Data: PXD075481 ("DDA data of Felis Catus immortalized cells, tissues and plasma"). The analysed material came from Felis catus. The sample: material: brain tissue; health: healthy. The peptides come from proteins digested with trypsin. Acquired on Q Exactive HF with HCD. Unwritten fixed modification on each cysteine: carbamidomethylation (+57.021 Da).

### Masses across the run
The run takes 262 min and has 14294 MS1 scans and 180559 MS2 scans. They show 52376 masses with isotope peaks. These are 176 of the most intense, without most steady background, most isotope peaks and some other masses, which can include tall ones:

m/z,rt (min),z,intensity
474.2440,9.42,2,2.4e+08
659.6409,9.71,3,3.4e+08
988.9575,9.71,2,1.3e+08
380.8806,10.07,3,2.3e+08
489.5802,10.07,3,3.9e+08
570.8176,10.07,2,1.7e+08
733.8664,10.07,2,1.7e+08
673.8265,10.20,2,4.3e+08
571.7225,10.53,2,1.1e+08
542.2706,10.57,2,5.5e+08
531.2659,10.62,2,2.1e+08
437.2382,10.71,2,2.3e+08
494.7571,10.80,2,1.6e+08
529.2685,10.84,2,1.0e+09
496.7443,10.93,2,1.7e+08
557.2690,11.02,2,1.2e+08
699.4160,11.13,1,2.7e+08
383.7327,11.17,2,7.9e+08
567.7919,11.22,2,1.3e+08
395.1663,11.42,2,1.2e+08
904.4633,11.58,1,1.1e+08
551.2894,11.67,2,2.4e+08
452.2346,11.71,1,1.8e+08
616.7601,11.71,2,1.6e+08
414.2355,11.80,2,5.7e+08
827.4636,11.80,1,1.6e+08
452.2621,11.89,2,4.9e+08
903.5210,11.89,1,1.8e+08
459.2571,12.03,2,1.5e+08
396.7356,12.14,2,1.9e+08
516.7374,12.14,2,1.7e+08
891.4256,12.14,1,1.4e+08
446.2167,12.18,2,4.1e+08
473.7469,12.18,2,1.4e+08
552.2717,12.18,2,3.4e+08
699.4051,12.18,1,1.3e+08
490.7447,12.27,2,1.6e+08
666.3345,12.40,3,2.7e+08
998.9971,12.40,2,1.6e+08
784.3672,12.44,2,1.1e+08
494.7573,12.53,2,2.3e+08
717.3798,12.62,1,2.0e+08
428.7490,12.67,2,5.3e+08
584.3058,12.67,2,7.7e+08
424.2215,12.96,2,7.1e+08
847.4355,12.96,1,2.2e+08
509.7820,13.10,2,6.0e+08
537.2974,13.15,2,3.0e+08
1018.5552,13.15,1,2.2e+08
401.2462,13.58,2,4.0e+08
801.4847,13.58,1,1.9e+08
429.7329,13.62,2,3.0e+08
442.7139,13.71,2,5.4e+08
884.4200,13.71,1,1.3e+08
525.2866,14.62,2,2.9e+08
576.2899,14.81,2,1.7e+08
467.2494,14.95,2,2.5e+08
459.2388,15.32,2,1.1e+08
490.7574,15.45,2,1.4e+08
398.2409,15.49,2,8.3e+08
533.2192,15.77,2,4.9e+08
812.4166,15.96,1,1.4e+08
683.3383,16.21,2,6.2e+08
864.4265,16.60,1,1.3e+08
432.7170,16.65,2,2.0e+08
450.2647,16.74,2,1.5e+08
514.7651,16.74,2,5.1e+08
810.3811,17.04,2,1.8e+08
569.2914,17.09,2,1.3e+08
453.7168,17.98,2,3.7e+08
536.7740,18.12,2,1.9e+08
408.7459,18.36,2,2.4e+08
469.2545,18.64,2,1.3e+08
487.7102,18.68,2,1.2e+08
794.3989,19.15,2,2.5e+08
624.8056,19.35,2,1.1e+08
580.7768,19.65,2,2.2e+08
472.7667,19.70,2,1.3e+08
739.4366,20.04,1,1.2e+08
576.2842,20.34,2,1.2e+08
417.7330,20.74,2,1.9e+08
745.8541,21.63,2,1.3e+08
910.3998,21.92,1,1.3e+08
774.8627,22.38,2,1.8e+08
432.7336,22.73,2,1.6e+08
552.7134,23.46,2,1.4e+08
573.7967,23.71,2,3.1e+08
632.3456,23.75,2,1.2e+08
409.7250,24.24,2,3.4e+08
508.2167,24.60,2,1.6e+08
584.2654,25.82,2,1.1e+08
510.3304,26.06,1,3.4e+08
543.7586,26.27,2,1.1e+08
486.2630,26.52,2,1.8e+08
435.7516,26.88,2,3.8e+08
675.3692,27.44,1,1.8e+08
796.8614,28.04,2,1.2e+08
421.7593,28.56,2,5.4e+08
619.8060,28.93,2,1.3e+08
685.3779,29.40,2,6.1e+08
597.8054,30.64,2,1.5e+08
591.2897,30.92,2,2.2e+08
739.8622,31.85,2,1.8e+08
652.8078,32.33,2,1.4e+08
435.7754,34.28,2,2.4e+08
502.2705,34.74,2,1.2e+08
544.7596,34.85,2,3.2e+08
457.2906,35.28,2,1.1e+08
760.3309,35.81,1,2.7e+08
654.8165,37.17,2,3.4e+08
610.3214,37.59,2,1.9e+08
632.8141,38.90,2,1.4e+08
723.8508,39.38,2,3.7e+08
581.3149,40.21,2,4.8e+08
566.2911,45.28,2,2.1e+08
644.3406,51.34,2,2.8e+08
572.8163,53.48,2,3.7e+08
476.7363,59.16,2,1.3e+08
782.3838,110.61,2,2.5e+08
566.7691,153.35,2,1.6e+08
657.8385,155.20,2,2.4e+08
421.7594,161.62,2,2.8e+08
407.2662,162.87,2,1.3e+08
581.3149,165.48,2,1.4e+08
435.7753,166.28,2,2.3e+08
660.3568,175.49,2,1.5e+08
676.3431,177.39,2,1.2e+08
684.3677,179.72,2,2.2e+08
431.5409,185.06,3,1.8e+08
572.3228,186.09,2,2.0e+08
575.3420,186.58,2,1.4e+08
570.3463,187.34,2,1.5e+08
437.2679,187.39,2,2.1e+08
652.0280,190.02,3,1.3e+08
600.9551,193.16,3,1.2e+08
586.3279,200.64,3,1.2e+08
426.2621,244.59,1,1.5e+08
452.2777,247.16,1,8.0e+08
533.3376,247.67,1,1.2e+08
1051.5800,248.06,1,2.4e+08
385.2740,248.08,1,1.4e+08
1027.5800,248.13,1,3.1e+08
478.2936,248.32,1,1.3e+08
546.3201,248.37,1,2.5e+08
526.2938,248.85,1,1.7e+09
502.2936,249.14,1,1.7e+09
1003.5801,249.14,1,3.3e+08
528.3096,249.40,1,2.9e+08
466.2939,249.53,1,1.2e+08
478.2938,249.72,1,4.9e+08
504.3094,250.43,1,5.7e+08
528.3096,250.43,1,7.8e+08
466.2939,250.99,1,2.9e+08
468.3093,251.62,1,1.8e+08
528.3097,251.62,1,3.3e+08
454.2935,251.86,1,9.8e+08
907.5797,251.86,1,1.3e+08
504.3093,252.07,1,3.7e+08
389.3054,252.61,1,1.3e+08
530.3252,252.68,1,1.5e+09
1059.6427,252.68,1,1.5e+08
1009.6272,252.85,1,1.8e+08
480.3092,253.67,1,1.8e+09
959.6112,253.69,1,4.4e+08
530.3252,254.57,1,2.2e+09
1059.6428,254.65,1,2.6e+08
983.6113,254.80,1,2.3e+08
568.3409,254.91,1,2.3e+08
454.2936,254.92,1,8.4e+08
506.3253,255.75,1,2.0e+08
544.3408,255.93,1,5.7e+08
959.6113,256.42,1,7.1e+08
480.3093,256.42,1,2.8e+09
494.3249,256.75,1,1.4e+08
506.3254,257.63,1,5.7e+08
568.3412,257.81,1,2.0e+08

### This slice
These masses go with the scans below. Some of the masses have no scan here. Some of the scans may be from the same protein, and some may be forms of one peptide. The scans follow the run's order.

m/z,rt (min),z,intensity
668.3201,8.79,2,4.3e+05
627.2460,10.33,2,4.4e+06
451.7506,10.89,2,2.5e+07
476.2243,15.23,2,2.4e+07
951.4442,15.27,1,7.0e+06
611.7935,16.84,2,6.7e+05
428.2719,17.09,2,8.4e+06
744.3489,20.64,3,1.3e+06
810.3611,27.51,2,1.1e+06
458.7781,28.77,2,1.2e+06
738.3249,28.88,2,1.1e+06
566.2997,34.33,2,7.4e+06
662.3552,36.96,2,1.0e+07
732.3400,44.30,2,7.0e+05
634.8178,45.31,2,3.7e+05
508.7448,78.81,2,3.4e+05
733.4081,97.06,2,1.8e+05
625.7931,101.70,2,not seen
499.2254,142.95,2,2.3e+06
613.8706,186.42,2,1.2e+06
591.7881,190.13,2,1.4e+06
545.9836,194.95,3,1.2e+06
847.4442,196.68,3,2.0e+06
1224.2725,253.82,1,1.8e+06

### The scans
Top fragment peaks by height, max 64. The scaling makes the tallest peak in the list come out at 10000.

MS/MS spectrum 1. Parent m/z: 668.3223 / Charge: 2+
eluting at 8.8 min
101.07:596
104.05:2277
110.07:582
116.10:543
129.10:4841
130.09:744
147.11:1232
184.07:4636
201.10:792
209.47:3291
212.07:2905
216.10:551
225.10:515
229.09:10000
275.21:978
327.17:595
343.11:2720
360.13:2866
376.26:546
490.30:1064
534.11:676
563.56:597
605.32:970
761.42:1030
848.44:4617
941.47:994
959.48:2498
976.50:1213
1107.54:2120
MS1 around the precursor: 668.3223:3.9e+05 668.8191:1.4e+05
Ions assigned: 147.11: y_1 +K, 275.21: y_2 +K, 376.26: y_3 +T, 490.30: y_4 +N, 605.32: y_5 +N[Deamidated], 761.42: y_7 +GV, 848.44: y_8 +S, 976.50: y_9 +Q, 1107.54: y_10 +M, 229.09: b_2 +NN, 360.13: b_3 +M, 129.10: y_1-H2O, 130.09: y_1-NH3, 959.48: y_9-NH3, 212.07: b_2-NH3, 343.11: b_3-NH3, 201.10: a_2, 216.10: int QS, 101.07: imm(Q), 104.05: imm(M)
Candidates, best first:
  NNMQSGVN[Deamidated]NTKK (prob. 0.90)
  NNMQSGVNN[Deamidated]TKK (prob. 0.10)
Protein: NADH dehydrogenase [ubiquinone] iron-sulfur protein 4, mitochondrial (NDUFS4, A0ABI7XQT1)

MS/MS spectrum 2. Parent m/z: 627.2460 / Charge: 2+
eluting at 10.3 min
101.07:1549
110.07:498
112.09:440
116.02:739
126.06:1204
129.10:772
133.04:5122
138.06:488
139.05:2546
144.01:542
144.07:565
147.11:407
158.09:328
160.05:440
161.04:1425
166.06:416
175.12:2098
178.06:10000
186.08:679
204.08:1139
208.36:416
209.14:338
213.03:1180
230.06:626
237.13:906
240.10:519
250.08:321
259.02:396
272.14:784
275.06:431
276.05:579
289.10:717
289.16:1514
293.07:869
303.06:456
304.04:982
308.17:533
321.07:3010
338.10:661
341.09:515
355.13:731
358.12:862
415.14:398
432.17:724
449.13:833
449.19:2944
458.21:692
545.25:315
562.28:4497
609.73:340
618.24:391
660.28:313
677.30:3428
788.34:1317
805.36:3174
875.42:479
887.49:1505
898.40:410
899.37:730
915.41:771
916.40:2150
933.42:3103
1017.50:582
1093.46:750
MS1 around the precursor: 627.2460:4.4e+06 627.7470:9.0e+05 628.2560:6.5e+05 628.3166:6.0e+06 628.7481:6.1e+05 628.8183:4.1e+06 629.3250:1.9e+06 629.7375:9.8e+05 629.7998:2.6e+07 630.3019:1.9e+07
Ions assigned: 175.12: y_1 +R, 289.16: y_2 +N, 449.19: y_3 +C, 562.28: y_4 +L, 677.30: y_5 +D, 805.36: y_6 +Q, 933.42: y_7 +Q, 1093.46: y_8 +C, 321.07: b_2 +CC, 449.13: b_3 +Q, 158.09: y_1-NH3, 272.14: y_2-NH3, 432.17: y_3-NH3, 545.25: y_4-NH3, 660.28: y_5-NH3, 788.34: y_6-NH3, 915.41: y_7-H2O, 916.40: y_7-NH3, 458.21: y_7-H2O^2, 303.06: b_2-H2O, 133.04: a_1, 293.07: a_2, 618.24: prec-H2O^2, 289.10: int CQ, 101.07: imm(Q), 112.09: imm(R-NH3)
Candidates, best first:
  CCQQDLCNR (prob. 0.99)
Protein: MAC-inhibitory protein (A0ABI7Z4G5)

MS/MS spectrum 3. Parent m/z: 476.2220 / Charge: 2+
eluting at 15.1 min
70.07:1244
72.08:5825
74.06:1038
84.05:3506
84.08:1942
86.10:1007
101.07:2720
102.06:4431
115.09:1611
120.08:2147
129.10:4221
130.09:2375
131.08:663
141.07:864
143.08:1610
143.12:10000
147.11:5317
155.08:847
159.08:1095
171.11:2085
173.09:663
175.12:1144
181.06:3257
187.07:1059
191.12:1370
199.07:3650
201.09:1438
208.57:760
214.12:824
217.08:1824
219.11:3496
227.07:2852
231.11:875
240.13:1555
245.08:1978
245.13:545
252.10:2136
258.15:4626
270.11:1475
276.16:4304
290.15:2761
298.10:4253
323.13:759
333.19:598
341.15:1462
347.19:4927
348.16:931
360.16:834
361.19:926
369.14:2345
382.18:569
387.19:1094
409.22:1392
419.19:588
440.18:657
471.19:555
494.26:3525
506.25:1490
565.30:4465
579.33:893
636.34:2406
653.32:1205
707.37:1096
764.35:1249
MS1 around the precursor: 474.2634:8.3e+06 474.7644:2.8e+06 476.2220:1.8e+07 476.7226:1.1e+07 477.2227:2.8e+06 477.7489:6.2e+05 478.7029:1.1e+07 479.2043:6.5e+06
Ions assigned: 147.11: y_1 +K, 276.16: y_2 +E, 347.19: y_3 +A, 494.26: y_4 +F, 565.30: y_5 +A, 636.34: y_6 +A, 707.37: y_7 +A, 245.08: b_2 +ED, 129.10: y_1-H2O, 130.09: y_1-NH3, 258.15: y_2-H2O, 227.07: b_2-H2O, 298.10: b_3-H2O, 369.14: b_4-H2O, 440.18: b_5-H2O, 102.06: a_1, 217.08: a_2, 214.12: int AAA, 290.15: int AAF, 348.16: int FAE, 419.19: int AFAE, 84.05: imm(E-H2O), 84.08: imm(K-NH3), 120.08: imm(F)
Candidates, best first:
  EDAAAFAEK (prob. 0.99)
Protein: NADH dehydrogenase [ubiquinone] iron-sulfur protein 4, mitochondrial (NDUFS4, A0ABI7XQT1)

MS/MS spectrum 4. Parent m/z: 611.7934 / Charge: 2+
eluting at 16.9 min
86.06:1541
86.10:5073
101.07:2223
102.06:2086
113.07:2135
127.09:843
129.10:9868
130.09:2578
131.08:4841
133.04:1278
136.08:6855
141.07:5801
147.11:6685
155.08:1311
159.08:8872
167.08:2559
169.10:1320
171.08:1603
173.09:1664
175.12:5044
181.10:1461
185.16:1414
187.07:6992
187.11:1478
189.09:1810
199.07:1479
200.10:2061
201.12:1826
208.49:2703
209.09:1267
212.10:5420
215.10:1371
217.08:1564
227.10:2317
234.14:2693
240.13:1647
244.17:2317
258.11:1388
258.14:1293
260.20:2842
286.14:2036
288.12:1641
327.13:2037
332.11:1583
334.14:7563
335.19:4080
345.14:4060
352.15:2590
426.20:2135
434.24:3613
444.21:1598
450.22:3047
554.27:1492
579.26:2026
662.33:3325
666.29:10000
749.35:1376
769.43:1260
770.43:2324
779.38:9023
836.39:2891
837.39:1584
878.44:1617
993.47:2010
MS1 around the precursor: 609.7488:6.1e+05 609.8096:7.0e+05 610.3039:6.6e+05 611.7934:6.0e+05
Ions assigned: 147.11: y_1 +K, 234.14: y_2 +S, 335.19: y_3 +T, 450.22: y_4 +D, 579.26: y_5 +E, 666.29: y_6 +S, 779.38: y_7 +I, 878.44: y_8 +V, 993.47: y_9 +D, 159.08: b_2 +GT, 345.14: b_4 +AD, 444.21: b_5 +V, 129.10: y_1-H2O, 130.09: y_1-NH3, 141.07: b_2-H2O, 212.10: b_3-H2O, 327.13: b_4-H2O, 426.20: b_5-H2O, 131.08: a_2, 155.08: int TA-H2O, 171.08: int TS-H2O, 173.09: int TA, 187.11: int DV-CO, 189.09: int TS, 199.07: int SE-H2O, 201.12: int IS, 215.10: int DV, 217.08: int SE, 286.14: int ADV, 288.12: int TAD, 332.11: int SED, 86.10: imm(L/I), 102.06: imm(E)
Candidates, best first:
  GTADVISEDTSK (prob. 0.99)
Protein: FHF complex subunit HOOK-interacting protein C-terminal domain-containing protein (FHIP2A, A0ABI7WU16)
Another precursor seems to contribute: DAAQSSPAFGDR, charge 2, m/z 611.28; its peaks: 175.12: y_1, 187.07: b_2, 258.11: b_3, 662.33: y_6, 749.35: y_7, 836.39: y_8

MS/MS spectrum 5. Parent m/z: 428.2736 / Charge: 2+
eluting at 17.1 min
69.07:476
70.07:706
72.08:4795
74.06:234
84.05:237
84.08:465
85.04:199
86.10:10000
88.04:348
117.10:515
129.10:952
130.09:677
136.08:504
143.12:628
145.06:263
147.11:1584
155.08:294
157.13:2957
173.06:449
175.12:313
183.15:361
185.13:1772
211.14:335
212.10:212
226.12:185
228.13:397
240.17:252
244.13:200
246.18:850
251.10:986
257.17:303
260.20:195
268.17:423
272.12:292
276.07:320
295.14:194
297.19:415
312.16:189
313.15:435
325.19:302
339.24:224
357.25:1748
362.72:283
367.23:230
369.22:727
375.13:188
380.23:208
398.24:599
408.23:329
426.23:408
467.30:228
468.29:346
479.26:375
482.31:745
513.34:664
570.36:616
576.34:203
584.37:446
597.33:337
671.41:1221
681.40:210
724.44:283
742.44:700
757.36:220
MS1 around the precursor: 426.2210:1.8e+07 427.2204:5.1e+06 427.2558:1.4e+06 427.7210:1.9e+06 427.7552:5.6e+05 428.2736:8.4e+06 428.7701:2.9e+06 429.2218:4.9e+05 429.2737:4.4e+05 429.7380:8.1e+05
Ions assigned: 147.11: y_1 +K, 246.18: y_2 +V, 513.34: y_5 +PGI, 257.17: y_5^2, 570.36: y_6 +G, 671.41: y_7 +T, 742.44: y_8 +A, 185.13: b_2 +IA, 129.10: y_1-H2O, 130.09: y_1-NH3, 724.44: y_8-H2O, 362.72: y_8-H2O^2, 268.17: b_3-H2O, 325.19: b_4-H2O, 479.26: b_6-H2O, 157.13: a_2, 155.08: int GP, 212.10: int GPG, 313.15: int TGPG, 367.23: int PGIV, 70.07: imm(P), 72.08: imm(V), 74.06: imm(T), 84.08: imm(K-NH3), 86.10: imm(L/I)
Candidates, best first:
  IATGPGIVK (prob. 0.99)
Protein: Synaptophysin like 1 (SYPL1, A0ABI7XC66)

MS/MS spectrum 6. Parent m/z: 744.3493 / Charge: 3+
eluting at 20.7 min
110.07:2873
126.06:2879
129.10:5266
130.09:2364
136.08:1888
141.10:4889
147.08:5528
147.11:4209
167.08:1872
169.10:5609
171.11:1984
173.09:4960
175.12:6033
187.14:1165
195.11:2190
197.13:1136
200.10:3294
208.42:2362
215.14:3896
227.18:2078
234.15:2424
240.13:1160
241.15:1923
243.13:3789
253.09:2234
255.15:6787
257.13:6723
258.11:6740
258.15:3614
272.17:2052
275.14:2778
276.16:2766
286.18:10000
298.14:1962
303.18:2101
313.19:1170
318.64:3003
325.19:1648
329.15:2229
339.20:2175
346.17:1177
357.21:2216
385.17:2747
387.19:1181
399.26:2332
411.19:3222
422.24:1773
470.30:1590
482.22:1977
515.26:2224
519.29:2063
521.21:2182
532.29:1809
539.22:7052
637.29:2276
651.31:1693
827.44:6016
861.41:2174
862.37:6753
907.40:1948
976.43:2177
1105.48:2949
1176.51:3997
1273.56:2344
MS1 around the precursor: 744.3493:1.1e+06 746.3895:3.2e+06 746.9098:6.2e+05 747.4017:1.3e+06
Ions assigned: 147.11: y_1 +K, 234.15: y_2 +S, 862.37: y_8, 253.09: b_2 +HD, 539.22: b_5 +ASQ, 318.64: b_6^2 +P, 129.10: y_1-H2O, 130.09: y_1-NH3, 521.21: b_5-H2O, 110.07: imm(H)
Candidates, best first:
  HDASQPPPLNPSQPANCADSK (prob. 0.90)
Protein: SH3 and multiple ankyrin repeat domains 2 (SHANK2, A0ABI7W471)

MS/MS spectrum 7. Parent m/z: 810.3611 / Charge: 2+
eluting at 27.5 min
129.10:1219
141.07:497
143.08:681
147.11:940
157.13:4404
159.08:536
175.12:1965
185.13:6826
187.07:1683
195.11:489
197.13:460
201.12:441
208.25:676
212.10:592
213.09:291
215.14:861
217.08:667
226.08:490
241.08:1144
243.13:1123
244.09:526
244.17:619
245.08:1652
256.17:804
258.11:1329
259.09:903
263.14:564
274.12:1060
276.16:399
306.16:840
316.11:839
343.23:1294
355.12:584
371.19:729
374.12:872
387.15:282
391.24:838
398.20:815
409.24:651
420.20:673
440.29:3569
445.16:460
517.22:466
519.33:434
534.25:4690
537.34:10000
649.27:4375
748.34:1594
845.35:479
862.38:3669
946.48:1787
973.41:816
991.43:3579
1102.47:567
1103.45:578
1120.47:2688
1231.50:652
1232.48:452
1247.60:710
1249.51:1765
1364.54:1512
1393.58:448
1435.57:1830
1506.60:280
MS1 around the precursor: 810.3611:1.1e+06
Ions assigned: 175.12: y_1 +R, 306.16: y_2 +M, 420.20: y_3 +N, 534.25: y_4 +N, 649.27: y_5 +D, 748.34: y_6 +V, 862.38: y_7 +N, 991.43: y_8 +E, 1120.47: y_9 +E, 1249.51: y_10 +E, 1364.54: y_11 +D, 1435.57: y_12 +A, 1506.60: y_13 +A, 185.13: b_2 +LA, 256.17: b_3 +A, 371.19: b_4 +D, 517.22: y_4-NH3, 845.35: y_7-NH3, 973.41: y_8-H2O, 1102.47: y_9-H2O, 1231.50: y_10-H2O, 1232.48: y_10-NH3, 157.13: a_2, 143.08: int AA, 159.08: int AD-CO, 187.07: int AD, 217.08: int DE-CO, 226.08: int EN-H2O, 241.08: int EE-H2O, 244.09: int EN, 245.08: int DE, 258.11: int AAD, 259.09: int EE, 316.11: int ADE, 374.12: int DEE, 387.15: int AADE, 445.16: int ADEE
Candidates, best first:
  LAADEEENVDNNMR (prob. 0.99)
Protein: Transferrin receptor protein 1 (TFRC, Q9MYZ3)

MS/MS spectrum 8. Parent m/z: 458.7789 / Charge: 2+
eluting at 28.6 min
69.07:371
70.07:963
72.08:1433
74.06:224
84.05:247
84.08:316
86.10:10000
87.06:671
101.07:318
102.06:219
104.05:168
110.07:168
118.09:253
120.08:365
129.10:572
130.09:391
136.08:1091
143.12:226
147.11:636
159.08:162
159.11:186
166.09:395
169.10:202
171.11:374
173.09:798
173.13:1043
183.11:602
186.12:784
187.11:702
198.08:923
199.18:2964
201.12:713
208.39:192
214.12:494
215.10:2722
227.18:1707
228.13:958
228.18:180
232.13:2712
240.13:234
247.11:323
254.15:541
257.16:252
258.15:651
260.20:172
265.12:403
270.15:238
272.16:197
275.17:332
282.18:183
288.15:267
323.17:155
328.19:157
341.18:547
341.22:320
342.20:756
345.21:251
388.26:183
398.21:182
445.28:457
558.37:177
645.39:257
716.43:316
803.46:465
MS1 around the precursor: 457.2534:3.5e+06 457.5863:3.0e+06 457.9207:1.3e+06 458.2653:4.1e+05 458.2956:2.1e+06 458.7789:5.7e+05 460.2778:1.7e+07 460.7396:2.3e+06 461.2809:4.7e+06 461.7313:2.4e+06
Ions assigned: 147.11: y_1 +K, 275.17: y_2 +Q, 388.26: y_3 +L, 445.28: y_4 +G, 558.37: y_5 +L, 645.39: y_6 +S, 716.43: y_7 +A, 803.46: y_8 +S, 201.12: b_2 +IS, 272.16: b_3 +A, 129.10: y_1-H2O, 130.09: y_1-NH3, 257.16: y_2-H2O, 258.15: y_2-NH3, 183.11: b_2-H2O, 254.15: b_3-H2O, 341.18: b_4-H2O, 173.13: a_2, 84.05: imm(Q-NH3), 84.08: imm(K-NH3), 86.10: imm(L/I), 101.07: imm(Q)
Candidates, best first:
  ISASLGLQK (prob. 0.99)
Protein: MAC-inhibitory protein (A0ABI7Z4G5)

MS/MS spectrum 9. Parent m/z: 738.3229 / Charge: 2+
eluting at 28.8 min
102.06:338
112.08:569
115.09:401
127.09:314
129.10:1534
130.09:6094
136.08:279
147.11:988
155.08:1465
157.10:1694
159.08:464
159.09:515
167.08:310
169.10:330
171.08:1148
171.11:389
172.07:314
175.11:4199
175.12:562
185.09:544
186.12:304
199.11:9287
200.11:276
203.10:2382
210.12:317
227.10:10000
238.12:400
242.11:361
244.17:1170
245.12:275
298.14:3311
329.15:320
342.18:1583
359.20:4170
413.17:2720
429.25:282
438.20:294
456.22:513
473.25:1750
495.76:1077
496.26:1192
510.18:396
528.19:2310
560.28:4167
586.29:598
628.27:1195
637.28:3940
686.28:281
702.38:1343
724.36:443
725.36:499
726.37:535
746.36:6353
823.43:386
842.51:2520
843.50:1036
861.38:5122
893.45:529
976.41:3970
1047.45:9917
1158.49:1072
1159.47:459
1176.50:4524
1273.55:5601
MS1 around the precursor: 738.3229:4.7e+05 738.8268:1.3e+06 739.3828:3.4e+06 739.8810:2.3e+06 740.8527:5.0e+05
Ions assigned: 175.12: y_1 +R, 359.20: y_3 +PS, 473.25: y_4 +N, 560.28: y_5 +S, 746.36: y_6 +W, 861.38: y_7 +D, 976.41: y_8 +D, 1047.45: y_9 +A, 1176.50: y_10 +E, 1273.55: y_11 +P, 637.28: y_11^2, 203.10: b_2 +TT, 245.12: y_2-NH3, 342.18: y_3-NH3, 456.22: y_4-NH3, 1158.49: y_10-H2O, 1159.47: y_10-NH3, 628.27: y_11-H2O^2, 185.09: b_2-H2O, 175.11: a_2, 171.11: int TP-CO, 199.11: int TP, 227.10: int PE, 298.14: int PEA, 413.17: int PEAD, 528.19: int PEADD, 102.06: imm(E), 159.09: imm(W)
Candidates, best first:
  TTPEADDWSNPSR (prob. 0.99)
Protein: Protein-serine/threonine kinase (PDK3, A0ABI7YB08)

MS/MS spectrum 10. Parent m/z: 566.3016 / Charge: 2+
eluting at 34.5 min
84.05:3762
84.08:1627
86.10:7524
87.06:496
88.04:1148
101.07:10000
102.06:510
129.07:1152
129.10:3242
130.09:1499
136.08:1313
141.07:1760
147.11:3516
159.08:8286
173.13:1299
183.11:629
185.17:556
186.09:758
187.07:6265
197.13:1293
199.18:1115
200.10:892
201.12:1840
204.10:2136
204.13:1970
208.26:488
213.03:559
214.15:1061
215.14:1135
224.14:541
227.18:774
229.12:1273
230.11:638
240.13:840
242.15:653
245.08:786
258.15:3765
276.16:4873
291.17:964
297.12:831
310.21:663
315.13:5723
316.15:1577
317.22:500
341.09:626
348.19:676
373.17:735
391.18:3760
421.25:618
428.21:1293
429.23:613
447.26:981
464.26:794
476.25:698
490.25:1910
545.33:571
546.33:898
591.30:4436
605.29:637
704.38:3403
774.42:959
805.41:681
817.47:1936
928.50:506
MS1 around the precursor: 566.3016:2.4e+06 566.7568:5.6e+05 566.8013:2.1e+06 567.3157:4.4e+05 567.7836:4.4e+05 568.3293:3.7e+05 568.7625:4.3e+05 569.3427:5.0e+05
Ions assigned: 147.11: y_1 +K, 276.16: y_2 +E, 391.18: y_3 +D, 490.25: y_4 +V, 591.30: y_5 +T, 704.38: y_6 +I, 817.47: y_7 +L, 187.07: b_2 +DA, 315.13: b_3 +Q, 428.21: b_4 +L, 129.10: y_1-H2O, 130.09: y_1-NH3, 258.15: y_2-H2O, 373.17: y_3-H2O, 928.50: y_8-NH3, 464.26: y_8-H2O^2, 297.12: b_3-H2O, 88.04: a_1, 159.08: a_2, 173.13: int TV-CO, 183.11: int TV-H2O, 197.13: int IT-H2O, 199.18: int LI-CO, 200.10: int AQ, 201.12: int TV, 214.15: int QL-CO, 215.14: int IT, 227.18: int LI, 242.15: int QL, 245.08: int DE, 316.15: int TVD, 429.23: int ITVD, 84.05: imm(E-H2O), 84.08: imm(K-NH3), 86.10: imm(L/I), 101.07: imm(Q), 102.06: imm(E)
Candidates, best first:
  DAQLITVDEK (prob. 0.99)
Protein: NADH dehydrogenase [ubiquinone] iron-sulfur protein 4, mitochondrial (NDUFS4, A0ABI7XQT1)

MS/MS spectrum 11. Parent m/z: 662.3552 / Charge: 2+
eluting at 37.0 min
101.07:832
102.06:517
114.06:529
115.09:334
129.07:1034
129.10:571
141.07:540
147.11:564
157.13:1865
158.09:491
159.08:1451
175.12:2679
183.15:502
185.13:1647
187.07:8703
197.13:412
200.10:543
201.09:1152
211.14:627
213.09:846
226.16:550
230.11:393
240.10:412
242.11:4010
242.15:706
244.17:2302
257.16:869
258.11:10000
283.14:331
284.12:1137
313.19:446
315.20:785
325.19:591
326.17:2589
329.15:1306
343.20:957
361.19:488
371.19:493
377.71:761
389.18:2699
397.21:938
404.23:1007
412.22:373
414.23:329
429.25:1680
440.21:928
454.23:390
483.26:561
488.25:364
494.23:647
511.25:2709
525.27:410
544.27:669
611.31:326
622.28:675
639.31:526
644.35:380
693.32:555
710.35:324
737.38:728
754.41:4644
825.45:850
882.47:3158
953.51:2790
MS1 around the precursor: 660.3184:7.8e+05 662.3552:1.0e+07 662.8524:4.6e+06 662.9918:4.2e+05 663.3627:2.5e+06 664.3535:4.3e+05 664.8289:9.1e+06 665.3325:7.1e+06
Ions assigned: 147.11: y_1 +K, 244.17: y_2 +P, 315.20: y_3 +A, 429.25: y_4 +N, 544.27: y_5 +D, 754.41: y_7 +PL, 377.71: y_7^2, 825.45: y_8 +A, 882.47: y_9 +G, 953.51: y_10 +A, 187.07: b_2 +GE, 258.11: b_3 +A, 371.19: b_4 +L, 129.10: y_1-H2O, 226.16: y_2-H2O, 412.22: y_4-NH3, 737.38: y_7-NH3, 240.10: b_3-H2O, 159.08: a_2, 230.11: a_3, 343.20: a_4, 101.07: int AG-CO, 129.07: int AG, 157.13: int AL-CO, 183.15: int PL-CO, 185.13: int AL, 200.10: int AGA, 201.09: int EA, 211.14: int PL, 242.15: int LAG, 283.14: int NAP, 313.19: int ALAG, 326.17: int PLD, 397.21: int APLD, 440.21: int PLDN, 511.25: int PLDNA, 102.06: imm(E)
Candidates, best first:
  GEALAGAPLDNAPK (prob. 0.99)
Protein: Large ribosomal subunit protein bL12 oligomerization domain-containing protein (MRPL12, A0ABI7ZN58)

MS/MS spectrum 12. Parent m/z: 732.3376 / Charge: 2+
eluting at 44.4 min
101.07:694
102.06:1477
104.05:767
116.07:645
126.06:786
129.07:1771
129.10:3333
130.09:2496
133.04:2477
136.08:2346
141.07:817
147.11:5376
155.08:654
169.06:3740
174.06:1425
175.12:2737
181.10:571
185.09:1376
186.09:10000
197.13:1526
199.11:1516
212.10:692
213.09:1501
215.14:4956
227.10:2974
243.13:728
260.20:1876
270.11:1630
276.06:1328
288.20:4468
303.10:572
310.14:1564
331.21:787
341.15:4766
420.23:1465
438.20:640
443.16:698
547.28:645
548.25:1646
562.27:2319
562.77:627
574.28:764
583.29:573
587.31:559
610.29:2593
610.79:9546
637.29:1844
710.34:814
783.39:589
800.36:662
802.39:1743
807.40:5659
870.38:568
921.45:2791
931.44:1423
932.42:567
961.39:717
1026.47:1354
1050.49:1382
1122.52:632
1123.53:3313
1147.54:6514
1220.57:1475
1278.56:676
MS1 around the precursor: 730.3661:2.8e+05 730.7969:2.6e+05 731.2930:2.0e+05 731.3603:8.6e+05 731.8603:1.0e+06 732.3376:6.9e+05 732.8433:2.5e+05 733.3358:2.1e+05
Ions assigned: 175.12: y_1 +R, 331.21: y_3 +VG, 547.28: y_5 +SE, 710.34: y_6 +Y, 807.40: y_7 +P, 921.45: y_8 +N, 1050.49: y_9 +E, 1147.54: y_10 +P, 574.28: y_10^2, 1278.56: y_11 +M, 186.09: b_2 +GQ, 169.06: b_2-NH3, 341.15: int PEN, 438.20: int PENP, 101.07: imm(Q), 102.06: imm(E), 104.05: imm(M), 136.08: imm(Y)
Candidates, best first:
  GQMPENPYSEVGR (prob. 0.99)
Protein: SH3 and multiple ankyrin repeat domains 2 (SHANK2, A0ABI7W471)

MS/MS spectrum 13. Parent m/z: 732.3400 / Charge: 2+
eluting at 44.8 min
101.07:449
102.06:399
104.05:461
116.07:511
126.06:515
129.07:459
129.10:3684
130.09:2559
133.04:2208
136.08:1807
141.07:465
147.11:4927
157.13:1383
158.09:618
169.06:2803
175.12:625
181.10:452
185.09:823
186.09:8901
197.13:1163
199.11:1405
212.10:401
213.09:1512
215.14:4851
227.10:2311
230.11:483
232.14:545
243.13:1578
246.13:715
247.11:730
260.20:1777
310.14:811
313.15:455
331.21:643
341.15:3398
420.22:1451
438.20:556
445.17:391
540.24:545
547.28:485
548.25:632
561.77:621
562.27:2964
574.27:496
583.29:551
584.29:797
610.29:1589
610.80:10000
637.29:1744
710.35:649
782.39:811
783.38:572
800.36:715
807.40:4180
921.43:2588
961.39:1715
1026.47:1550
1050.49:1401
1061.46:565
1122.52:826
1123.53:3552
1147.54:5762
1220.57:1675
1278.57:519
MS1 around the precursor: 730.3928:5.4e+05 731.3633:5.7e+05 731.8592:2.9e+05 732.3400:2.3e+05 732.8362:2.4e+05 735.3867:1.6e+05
The same precursor as scan 12 and at about the same time. Shared peaks include that scan's y_5, y_6, y_7, y_8, y_9, y_10, y_10^2 and y_11.
Ions assigned: 175.12: y_1 +R, 232.14: y_2 +G, 331.21: y_3 +V, 547.28: y_5 +SE, 710.35: y_6 +Y, 807.40: y_7 +P, 921.43: y_8 +N, 1050.49: y_9 +E, 1147.54: y_10 +P, 574.27: y_10^2, 1278.57: y_11 +M, 186.09: b_2 +GQ, 169.06: b_2-NH3, 158.09: a_2, 341.15: int PEN, 438.20: int PENP, 101.07: imm(Q), 102.06: imm(E), 104.05: imm(M), 136.08: imm(Y)
Candidates, best first:
  GQMPENPYSEVGR (prob. 0.99)
Protein: SH3 and multiple ankyrin repeat domains 2 (SHANK2, A0ABI7W471)

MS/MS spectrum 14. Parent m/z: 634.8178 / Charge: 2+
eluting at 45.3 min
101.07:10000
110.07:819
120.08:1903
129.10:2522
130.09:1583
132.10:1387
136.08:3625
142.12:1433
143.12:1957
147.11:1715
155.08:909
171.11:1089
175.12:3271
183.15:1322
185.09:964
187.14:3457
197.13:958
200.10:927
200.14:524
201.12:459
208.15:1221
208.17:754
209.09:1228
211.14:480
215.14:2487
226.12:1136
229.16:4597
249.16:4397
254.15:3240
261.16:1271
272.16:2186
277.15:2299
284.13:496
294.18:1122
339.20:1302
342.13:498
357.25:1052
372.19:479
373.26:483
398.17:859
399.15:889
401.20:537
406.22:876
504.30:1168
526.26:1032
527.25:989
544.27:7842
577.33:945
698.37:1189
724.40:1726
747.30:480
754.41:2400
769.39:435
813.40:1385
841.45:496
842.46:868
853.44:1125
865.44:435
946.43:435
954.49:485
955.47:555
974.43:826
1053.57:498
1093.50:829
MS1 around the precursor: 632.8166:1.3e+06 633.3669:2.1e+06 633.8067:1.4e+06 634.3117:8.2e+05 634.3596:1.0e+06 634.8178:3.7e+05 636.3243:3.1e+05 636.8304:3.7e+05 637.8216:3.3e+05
Ions assigned: 175.12: y_1 +R, 577.33: y_5, 724.40: y_6 +F, 853.44: y_7 +E, 954.49: y_8 +T, 201.12: b_2 +LS, 526.26: y_9-NH3^2, 527.25: b_5-H2O, 120.08: imm(F)
Candidates, best first:
  LSNTEFTSTIR (prob. 0.90)
Protein: Transferrin receptor protein 1 (TFRC, Q9MYZ3)

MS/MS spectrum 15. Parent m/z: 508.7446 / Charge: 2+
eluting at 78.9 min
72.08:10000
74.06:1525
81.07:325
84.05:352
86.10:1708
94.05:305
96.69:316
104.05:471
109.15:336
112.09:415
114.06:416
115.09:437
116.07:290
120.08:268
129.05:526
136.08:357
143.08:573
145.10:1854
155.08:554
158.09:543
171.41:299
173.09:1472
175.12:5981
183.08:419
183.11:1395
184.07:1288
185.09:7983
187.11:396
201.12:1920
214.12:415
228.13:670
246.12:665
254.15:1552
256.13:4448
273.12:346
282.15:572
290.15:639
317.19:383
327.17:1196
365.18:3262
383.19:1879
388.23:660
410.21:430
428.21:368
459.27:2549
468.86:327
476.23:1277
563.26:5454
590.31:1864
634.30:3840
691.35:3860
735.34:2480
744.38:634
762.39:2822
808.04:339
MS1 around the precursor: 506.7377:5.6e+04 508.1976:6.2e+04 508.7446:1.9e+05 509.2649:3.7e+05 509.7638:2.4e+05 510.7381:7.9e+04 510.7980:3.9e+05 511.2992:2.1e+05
Ions assigned: 175.12: y_1 +R, 290.15: y_2 +D, 476.23: y_3 +W, 563.26: y_4 +S, 634.30: y_5 +A, 735.34: y_6 +T, 183.08: b_2 +[Gln->pyro-Glu]-QA, 282.15: b_3 +V, 383.19: b_4 +T, 158.09: y_1-NH3, 273.12: y_2-NH3, 365.18: b_4-H2O, 84.05: a_1, 155.08: a_2, 254.15: a_3, 145.10: int TA-CO, 173.09: int TA, 183.11: int VT-H2O, 201.12: int VT, 72.08: imm(V), 74.06: imm(T), 112.09: imm(R-NH3)
Candidates, best first:
  [Gln->pyro-Glu]-QAVTASWDR (prob. 0.99)
Protein: WD repeat-containing protein 37 (WDR37, A0ABI7YR18)

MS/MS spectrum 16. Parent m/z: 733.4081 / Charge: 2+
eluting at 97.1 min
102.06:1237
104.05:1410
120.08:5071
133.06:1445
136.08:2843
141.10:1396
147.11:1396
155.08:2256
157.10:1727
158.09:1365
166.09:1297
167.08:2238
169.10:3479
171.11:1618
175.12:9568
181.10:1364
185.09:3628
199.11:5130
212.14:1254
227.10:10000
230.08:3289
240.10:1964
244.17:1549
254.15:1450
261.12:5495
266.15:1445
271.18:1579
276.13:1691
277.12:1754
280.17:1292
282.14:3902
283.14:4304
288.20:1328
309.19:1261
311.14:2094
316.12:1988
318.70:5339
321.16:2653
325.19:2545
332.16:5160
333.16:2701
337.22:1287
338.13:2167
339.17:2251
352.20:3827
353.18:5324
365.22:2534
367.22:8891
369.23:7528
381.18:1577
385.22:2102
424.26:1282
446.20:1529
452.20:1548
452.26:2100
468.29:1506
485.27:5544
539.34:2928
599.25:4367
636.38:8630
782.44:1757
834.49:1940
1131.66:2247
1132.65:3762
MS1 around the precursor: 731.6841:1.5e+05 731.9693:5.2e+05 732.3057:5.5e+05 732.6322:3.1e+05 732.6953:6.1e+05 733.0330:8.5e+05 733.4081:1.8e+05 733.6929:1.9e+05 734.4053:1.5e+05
Ions assigned: 147.11: y_1 +K, 244.17: y_2 +P, 485.27: y_5 +PGS, 782.44: y_8 +PTV, 282.14: b_3 +[Gln->pyro-Glu]-QGI, 353.18: b_4 +A, 254.15: a_3, 325.19: a_4, 104.05: imm(M)
Candidates, best first:
  [Gln->pyro-Glu]-QGIAVMTPTVPGSPK (prob. 0.65)
  something unlisted (prob. 0.35)
Protein: SH3 and multiple ankyrin repeat domains 2 (SHANK2, A0ABI7W471), if the peptide is right

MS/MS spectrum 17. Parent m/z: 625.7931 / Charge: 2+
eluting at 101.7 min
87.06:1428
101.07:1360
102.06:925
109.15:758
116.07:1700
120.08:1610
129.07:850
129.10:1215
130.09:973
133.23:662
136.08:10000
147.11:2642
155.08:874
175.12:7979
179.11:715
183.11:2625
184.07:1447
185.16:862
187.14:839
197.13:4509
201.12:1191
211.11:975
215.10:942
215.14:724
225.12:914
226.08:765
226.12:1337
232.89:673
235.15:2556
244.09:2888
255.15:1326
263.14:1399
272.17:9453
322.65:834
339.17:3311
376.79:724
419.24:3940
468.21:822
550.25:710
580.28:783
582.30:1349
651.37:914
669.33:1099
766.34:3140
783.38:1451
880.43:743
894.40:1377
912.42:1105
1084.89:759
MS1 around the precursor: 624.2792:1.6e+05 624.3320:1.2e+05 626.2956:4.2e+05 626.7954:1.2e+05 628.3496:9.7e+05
Ions assigned: 175.12: y_1 +R, 272.17: y_2 +P, 419.24: y_3 +F, 582.30: y_4 +Y, 669.33: y_5 +S, 783.38: y_6 +N, 912.42: y_7 +E, 225.12: b_2 +[Gln->pyro-Glu]-QL, 339.17: b_3 +N, 468.21: b_4 +E, 255.15: y_2-NH3, 894.40: y_7-H2O, 197.13: a_2, 226.08: int NE-H2O, 244.09: int NE, 87.06: imm(N), 101.07: imm(Q), 102.06: imm(E), 120.08: imm(F), 136.08: imm(Y)
Candidates, best first:
  [Gln->pyro-Glu]-QLNENSYFPR (prob. 0.99)
Protein: Transferrin receptor protein 1 (TFRC, Q9MYZ3)

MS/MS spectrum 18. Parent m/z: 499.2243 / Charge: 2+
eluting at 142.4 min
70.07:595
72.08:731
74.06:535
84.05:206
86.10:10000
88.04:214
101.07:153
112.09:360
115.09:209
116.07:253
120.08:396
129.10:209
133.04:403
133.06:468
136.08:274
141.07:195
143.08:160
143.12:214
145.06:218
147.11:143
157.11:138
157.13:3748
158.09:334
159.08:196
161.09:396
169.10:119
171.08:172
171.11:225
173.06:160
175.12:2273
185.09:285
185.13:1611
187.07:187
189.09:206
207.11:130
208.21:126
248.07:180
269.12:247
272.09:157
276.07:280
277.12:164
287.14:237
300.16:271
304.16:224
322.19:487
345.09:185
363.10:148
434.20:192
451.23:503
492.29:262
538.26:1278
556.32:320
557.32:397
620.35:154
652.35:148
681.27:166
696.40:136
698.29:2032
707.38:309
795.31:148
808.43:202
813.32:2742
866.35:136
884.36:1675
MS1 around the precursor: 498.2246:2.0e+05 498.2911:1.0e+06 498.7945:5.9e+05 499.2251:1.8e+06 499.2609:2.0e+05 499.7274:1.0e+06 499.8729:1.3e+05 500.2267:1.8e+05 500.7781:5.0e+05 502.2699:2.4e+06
Ions assigned: 175.12: y_1 +R, 304.16: y_2 +E, 451.23: y_3 +F, 538.26: y_4 +S, 698.29: y_5 +C, 813.32: y_6 +D, 884.36: y_7 +A, 185.13: b_2 +LA, 300.16: b_3 +D, 157.11: y_1-H2O, 158.09: y_1-NH3, 287.14: y_2-NH3, 434.20: y_3-NH3, 681.27: y_5-NH3, 795.31: y_6-H2O, 866.35: y_7-H2O, 157.13: a_2, 159.08: int AD-CO, 187.07: int AD, 248.07: int CS, 276.07: int DC, 277.12: int FE, 345.09: int DCS-H2O, 363.10: int DCS, 84.05: imm(E-H2O), 86.10: imm(L/I), 88.04: imm(D), 112.09: imm(R-NH3), 120.08: imm(F), 133.04: imm(C(cam))
Candidates, best first:
  LADCSFER (prob. 0.99)
Protein: MAC-inhibitory protein (A0ABI7Z4G5)

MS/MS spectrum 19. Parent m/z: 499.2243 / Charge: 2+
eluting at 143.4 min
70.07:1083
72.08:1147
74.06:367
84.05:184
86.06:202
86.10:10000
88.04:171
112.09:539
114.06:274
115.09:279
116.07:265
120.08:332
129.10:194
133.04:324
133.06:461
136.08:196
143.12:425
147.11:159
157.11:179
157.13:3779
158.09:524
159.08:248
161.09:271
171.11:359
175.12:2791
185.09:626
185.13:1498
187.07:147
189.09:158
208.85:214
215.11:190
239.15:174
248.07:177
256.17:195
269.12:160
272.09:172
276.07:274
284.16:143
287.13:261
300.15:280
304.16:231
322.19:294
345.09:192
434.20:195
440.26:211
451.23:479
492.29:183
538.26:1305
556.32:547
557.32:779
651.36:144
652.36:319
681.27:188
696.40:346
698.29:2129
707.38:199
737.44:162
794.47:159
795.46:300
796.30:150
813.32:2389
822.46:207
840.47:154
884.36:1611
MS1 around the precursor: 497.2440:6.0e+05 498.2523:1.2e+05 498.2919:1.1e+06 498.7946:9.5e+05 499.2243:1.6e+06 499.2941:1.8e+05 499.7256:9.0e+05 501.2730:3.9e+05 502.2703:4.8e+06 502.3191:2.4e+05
The same precursor as scan 18. The peaks in common include that scan's b_3, y_1, y_2, y_3, y_4, y_5, y_6 and y_7.
Ions assigned: 175.12: y_1 +R, 304.16: y_2 +E, 451.23: y_3 +F, 538.26: y_4 +S, 698.29: y_5 +C, 813.32: y_6 +D, 884.36: y_7 +A, 185.13: b_2 +LA, 300.15: b_3 +D, 157.11: y_1-H2O, 158.09: y_1-NH3, 287.13: y_2-NH3, 434.20: y_3-NH3, 681.27: y_5-NH3, 796.30: y_6-NH3, 157.13: a_2, 159.08: int AD-CO, 187.07: int AD, 248.07: int CS, 276.07: int DC, 84.05: imm(E-H2O), 86.10: imm(L/I), 88.04: imm(D), 112.09: imm(R-NH3), 120.08: imm(F), 133.04: imm(C(cam))
Candidates, best first:
  LADCSFER (prob. 0.99)
Protein: MAC-inhibitory protein (A0ABI7Z4G5)

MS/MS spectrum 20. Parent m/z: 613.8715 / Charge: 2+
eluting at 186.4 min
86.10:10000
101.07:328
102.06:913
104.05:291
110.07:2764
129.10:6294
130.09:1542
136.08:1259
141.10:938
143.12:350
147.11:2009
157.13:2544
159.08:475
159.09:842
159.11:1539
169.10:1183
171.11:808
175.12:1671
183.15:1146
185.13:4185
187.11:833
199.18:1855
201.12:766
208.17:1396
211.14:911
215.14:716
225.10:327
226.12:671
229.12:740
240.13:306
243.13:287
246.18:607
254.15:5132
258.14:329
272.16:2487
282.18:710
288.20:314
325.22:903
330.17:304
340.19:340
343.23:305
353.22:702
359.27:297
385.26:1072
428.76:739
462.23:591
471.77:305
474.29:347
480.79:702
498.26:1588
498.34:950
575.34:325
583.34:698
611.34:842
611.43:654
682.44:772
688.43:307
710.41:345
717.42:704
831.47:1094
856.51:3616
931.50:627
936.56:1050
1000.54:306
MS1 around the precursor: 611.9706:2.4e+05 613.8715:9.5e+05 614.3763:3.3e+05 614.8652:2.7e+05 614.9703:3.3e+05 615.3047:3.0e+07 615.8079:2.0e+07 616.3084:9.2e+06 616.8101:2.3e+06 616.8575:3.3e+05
Ions assigned: 147.11: y_1 +K, 246.18: y_2 +V, 359.27: y_3 +L, 474.29: y_4 +D, 575.34: y_5 +T, 688.43: y_6 +L, 856.51: y_8 +PA, 428.76: y_8^2, 185.13: b_2 +IA, 272.16: b_3 +S, 129.10: y_1-H2O, 130.09: y_1-NH3, 254.15: b_3-H2O, 353.22: b_4-H2O, 157.13: a_2, 141.10: int PA-CO, 159.08: int AS, 159.11: int SV-CO, 169.10: int PA, 187.11: int SV, 201.12: int DL-CO, 215.14: int LT, 229.12: int DL, 240.13: int ASV-H2O, 258.14: int ASV, 282.18: int PAL, 330.17: int LTD, 498.26: int PALTD, 611.34: int PALTDL, 86.10: imm(L/I)
Candidates, best first:
  IASVPALTDLVK (prob. 0.99)
Protein: SH3 and multiple ankyrin repeat domains 2 (SHANK2, A0ABI7W471)

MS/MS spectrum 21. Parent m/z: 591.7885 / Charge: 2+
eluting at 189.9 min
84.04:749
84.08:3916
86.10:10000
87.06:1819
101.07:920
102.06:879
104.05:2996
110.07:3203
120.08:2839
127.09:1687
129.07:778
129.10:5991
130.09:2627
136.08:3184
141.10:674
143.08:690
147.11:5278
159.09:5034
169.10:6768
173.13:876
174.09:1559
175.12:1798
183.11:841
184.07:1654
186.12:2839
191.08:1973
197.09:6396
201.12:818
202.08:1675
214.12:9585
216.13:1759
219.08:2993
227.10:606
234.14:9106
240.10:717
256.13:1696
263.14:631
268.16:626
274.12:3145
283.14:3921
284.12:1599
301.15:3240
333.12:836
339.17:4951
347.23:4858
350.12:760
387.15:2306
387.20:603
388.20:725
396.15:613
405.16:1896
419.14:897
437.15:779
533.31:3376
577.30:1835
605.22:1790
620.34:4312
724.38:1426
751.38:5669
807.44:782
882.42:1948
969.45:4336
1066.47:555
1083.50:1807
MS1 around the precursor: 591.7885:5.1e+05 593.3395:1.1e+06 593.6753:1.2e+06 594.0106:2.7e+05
Ions assigned: 147.11: y_1 +K, 234.14: y_2 +S, 347.23: y_3 +L, 533.31: y_4 +W, 620.34: y_5 +S, 751.38: y_6 +M, 882.42: y_7 +M, 969.45: y_8 +S, 1083.50: y_9 +N, 214.12: b_2 +VN, 301.15: b_3 +S, 129.10: y_1-H2O, 130.09: y_1-NH3, 216.13: y_2-H2O, 1066.47: y_9-NH3, 197.09: b_2-NH3, 283.14: b_3-H2O, 284.12: b_3-NH3, 186.12: a_2, 173.13: int LS-CO, 174.09: int NS-CO, 183.11: int LS-H2O, 184.07: int NS-H2O, 191.08: int SM-CO, 201.12: int LS, 202.08: int NS, 219.08: int SM, 274.12: int SW, 333.12: int NSM, 350.12: int SMM, 387.15: int MSW-H2O, 387.20: int SWL, 405.16: int MSW, 437.15: int SMMS, 84.08: imm(K-NH3), 86.10: imm(L/I), 87.06: imm(N), 104.05: imm(M), 159.09: imm(W)
Candidates, best first:
  VNSMMSWLSK (prob. 0.99)
Protein: acylphosphatase (ACYP2, A0ABI7VRA8)

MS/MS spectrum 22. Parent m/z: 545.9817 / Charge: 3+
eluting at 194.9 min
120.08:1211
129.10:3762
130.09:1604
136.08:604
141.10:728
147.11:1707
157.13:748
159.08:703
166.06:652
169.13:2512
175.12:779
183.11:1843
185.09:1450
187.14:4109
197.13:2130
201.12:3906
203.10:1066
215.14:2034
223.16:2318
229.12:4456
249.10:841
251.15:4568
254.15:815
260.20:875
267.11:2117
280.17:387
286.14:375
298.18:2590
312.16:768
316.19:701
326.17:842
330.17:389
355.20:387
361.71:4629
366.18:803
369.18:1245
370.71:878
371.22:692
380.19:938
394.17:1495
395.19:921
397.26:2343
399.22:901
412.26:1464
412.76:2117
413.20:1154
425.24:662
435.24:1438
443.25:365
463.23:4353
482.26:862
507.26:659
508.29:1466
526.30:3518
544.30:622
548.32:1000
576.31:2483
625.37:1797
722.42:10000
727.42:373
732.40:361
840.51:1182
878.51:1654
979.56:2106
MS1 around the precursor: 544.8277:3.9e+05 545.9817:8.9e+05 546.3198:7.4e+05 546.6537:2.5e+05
Ions assigned: 147.11: y_1 +K, 260.20: y_2 +I, 397.26: y_3 +H, 526.30: y_4 +E, 625.37: y_5 +V, 722.42: y_6 +P, 361.71: y_6^2, 878.51: y_8 +GV, 979.56: y_9 +T, 229.12: b_2 +LD, 443.25: b_4 +IT, 544.30: b_5 +T, 129.10: y_1-H2O, 130.09: y_1-NH3, 508.29: y_4-H2O, 425.24: b_4-H2O, 201.12: a_2, 254.15: int GVP, 298.18: int ITT-H2O, 312.16: int DIT-H2O, 316.19: int ITT, 326.17: int PVE, 330.17: int DIT, 355.20: int TGVP, 366.18: int VEH, 380.19: int EHI, 463.23: int PVEH, 576.31: int PVEHI
Candidates, best first:
  LDITTLTGVPVEHIK (prob. 0.98)
Protein: NADH dehydrogenase [ubiquinone] iron-sulfur protein 4, mitochondrial (NDUFS4, A0ABI7XQT1)

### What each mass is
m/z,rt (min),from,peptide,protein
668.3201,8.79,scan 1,NNMQSGVN[Deamidated]NTKK (site uncertain),NDUFS4
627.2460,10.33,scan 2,CCQQDLCNR,MAC-inhibitory protein (A0ABI7Z4G5)
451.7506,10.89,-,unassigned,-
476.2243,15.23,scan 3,EDAAAFAEK,NDUFS4
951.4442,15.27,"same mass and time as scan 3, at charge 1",EDAAAFAEK,NDUFS4
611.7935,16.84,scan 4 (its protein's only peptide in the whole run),GTADVISEDTSK,FHIP2A (rests on one peptide)
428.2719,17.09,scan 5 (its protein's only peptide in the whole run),IATGPGIVK,SYPL1 (rests on one peptide)
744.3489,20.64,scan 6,HDASQPPPLNPSQPANCADSK,SHANK2
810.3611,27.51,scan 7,LAADEEENVDNNMR,TFRC
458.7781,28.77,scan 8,ISASLGLQK,MAC-inhibitory protein (A0ABI7Z4G5)
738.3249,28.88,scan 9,TTPEADDWSNPSR,PDK3
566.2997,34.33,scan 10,DAQLITVDEK,NDUFS4
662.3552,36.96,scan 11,GEALAGAPLDNAPK,MRPL12
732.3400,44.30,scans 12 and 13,GQMPENPYSEVGR,SHANK2
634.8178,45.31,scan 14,LSNTEFTSTIR,TFRC
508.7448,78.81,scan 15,[Gln->pyro-Glu]-QAVTASWDR,WDR37
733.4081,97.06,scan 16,[Gln->pyro-Glu]-QGIAVMTPTVPGSPK (uncertain),"SHANK2, if the peptide is right"
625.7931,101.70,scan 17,[Gln->pyro-Glu]-QLNENSYFPR,TFRC
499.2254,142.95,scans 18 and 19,LADCSFER,MAC-inhibitory protein (A0ABI7Z4G5)
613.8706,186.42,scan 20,IASVPALTDLVK,SHANK2
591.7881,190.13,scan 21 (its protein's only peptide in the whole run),VNSMMSWLSK,ACYP2 (rests on one peptide)
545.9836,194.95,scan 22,LDITTLTGVPVEHIK,NDUFS4
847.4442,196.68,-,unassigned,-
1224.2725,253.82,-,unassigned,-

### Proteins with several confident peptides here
- Scans 1, 3, 10 and 22: 4 peptides of NADH dehydrogenase [ubiquinone] iron-sulfur protein 4, mitochondrial (NDUFS4, A0ABI7XQT1). These scans cover residues 49-73, 85-96 and 132-140 of its 220 residues.
- Scans 2, 8, 18 and 19: 3 peptides of MAC-inhibitory protein (A0ABI7Z4G5). These scans cover residues 63-79 and 84-92 of its 118 residues.
- Scans 6, 12, 13 and 20: 3 peptides of SH3 and multiple ankyrin repeat domains 2 (SHANK2, A0ABI7W471). These scans cover residues 981-993, 1428-1439 and 1443-1463 of its 1849 residues. Scan 16 may belong here too.
- Scans 7, 14 and 17: 3 peptides of Transferrin receptor protein 1 (TFRC, Q9MYZ3). These scans cover residues 40-53 and 144-164 of its 769 residues.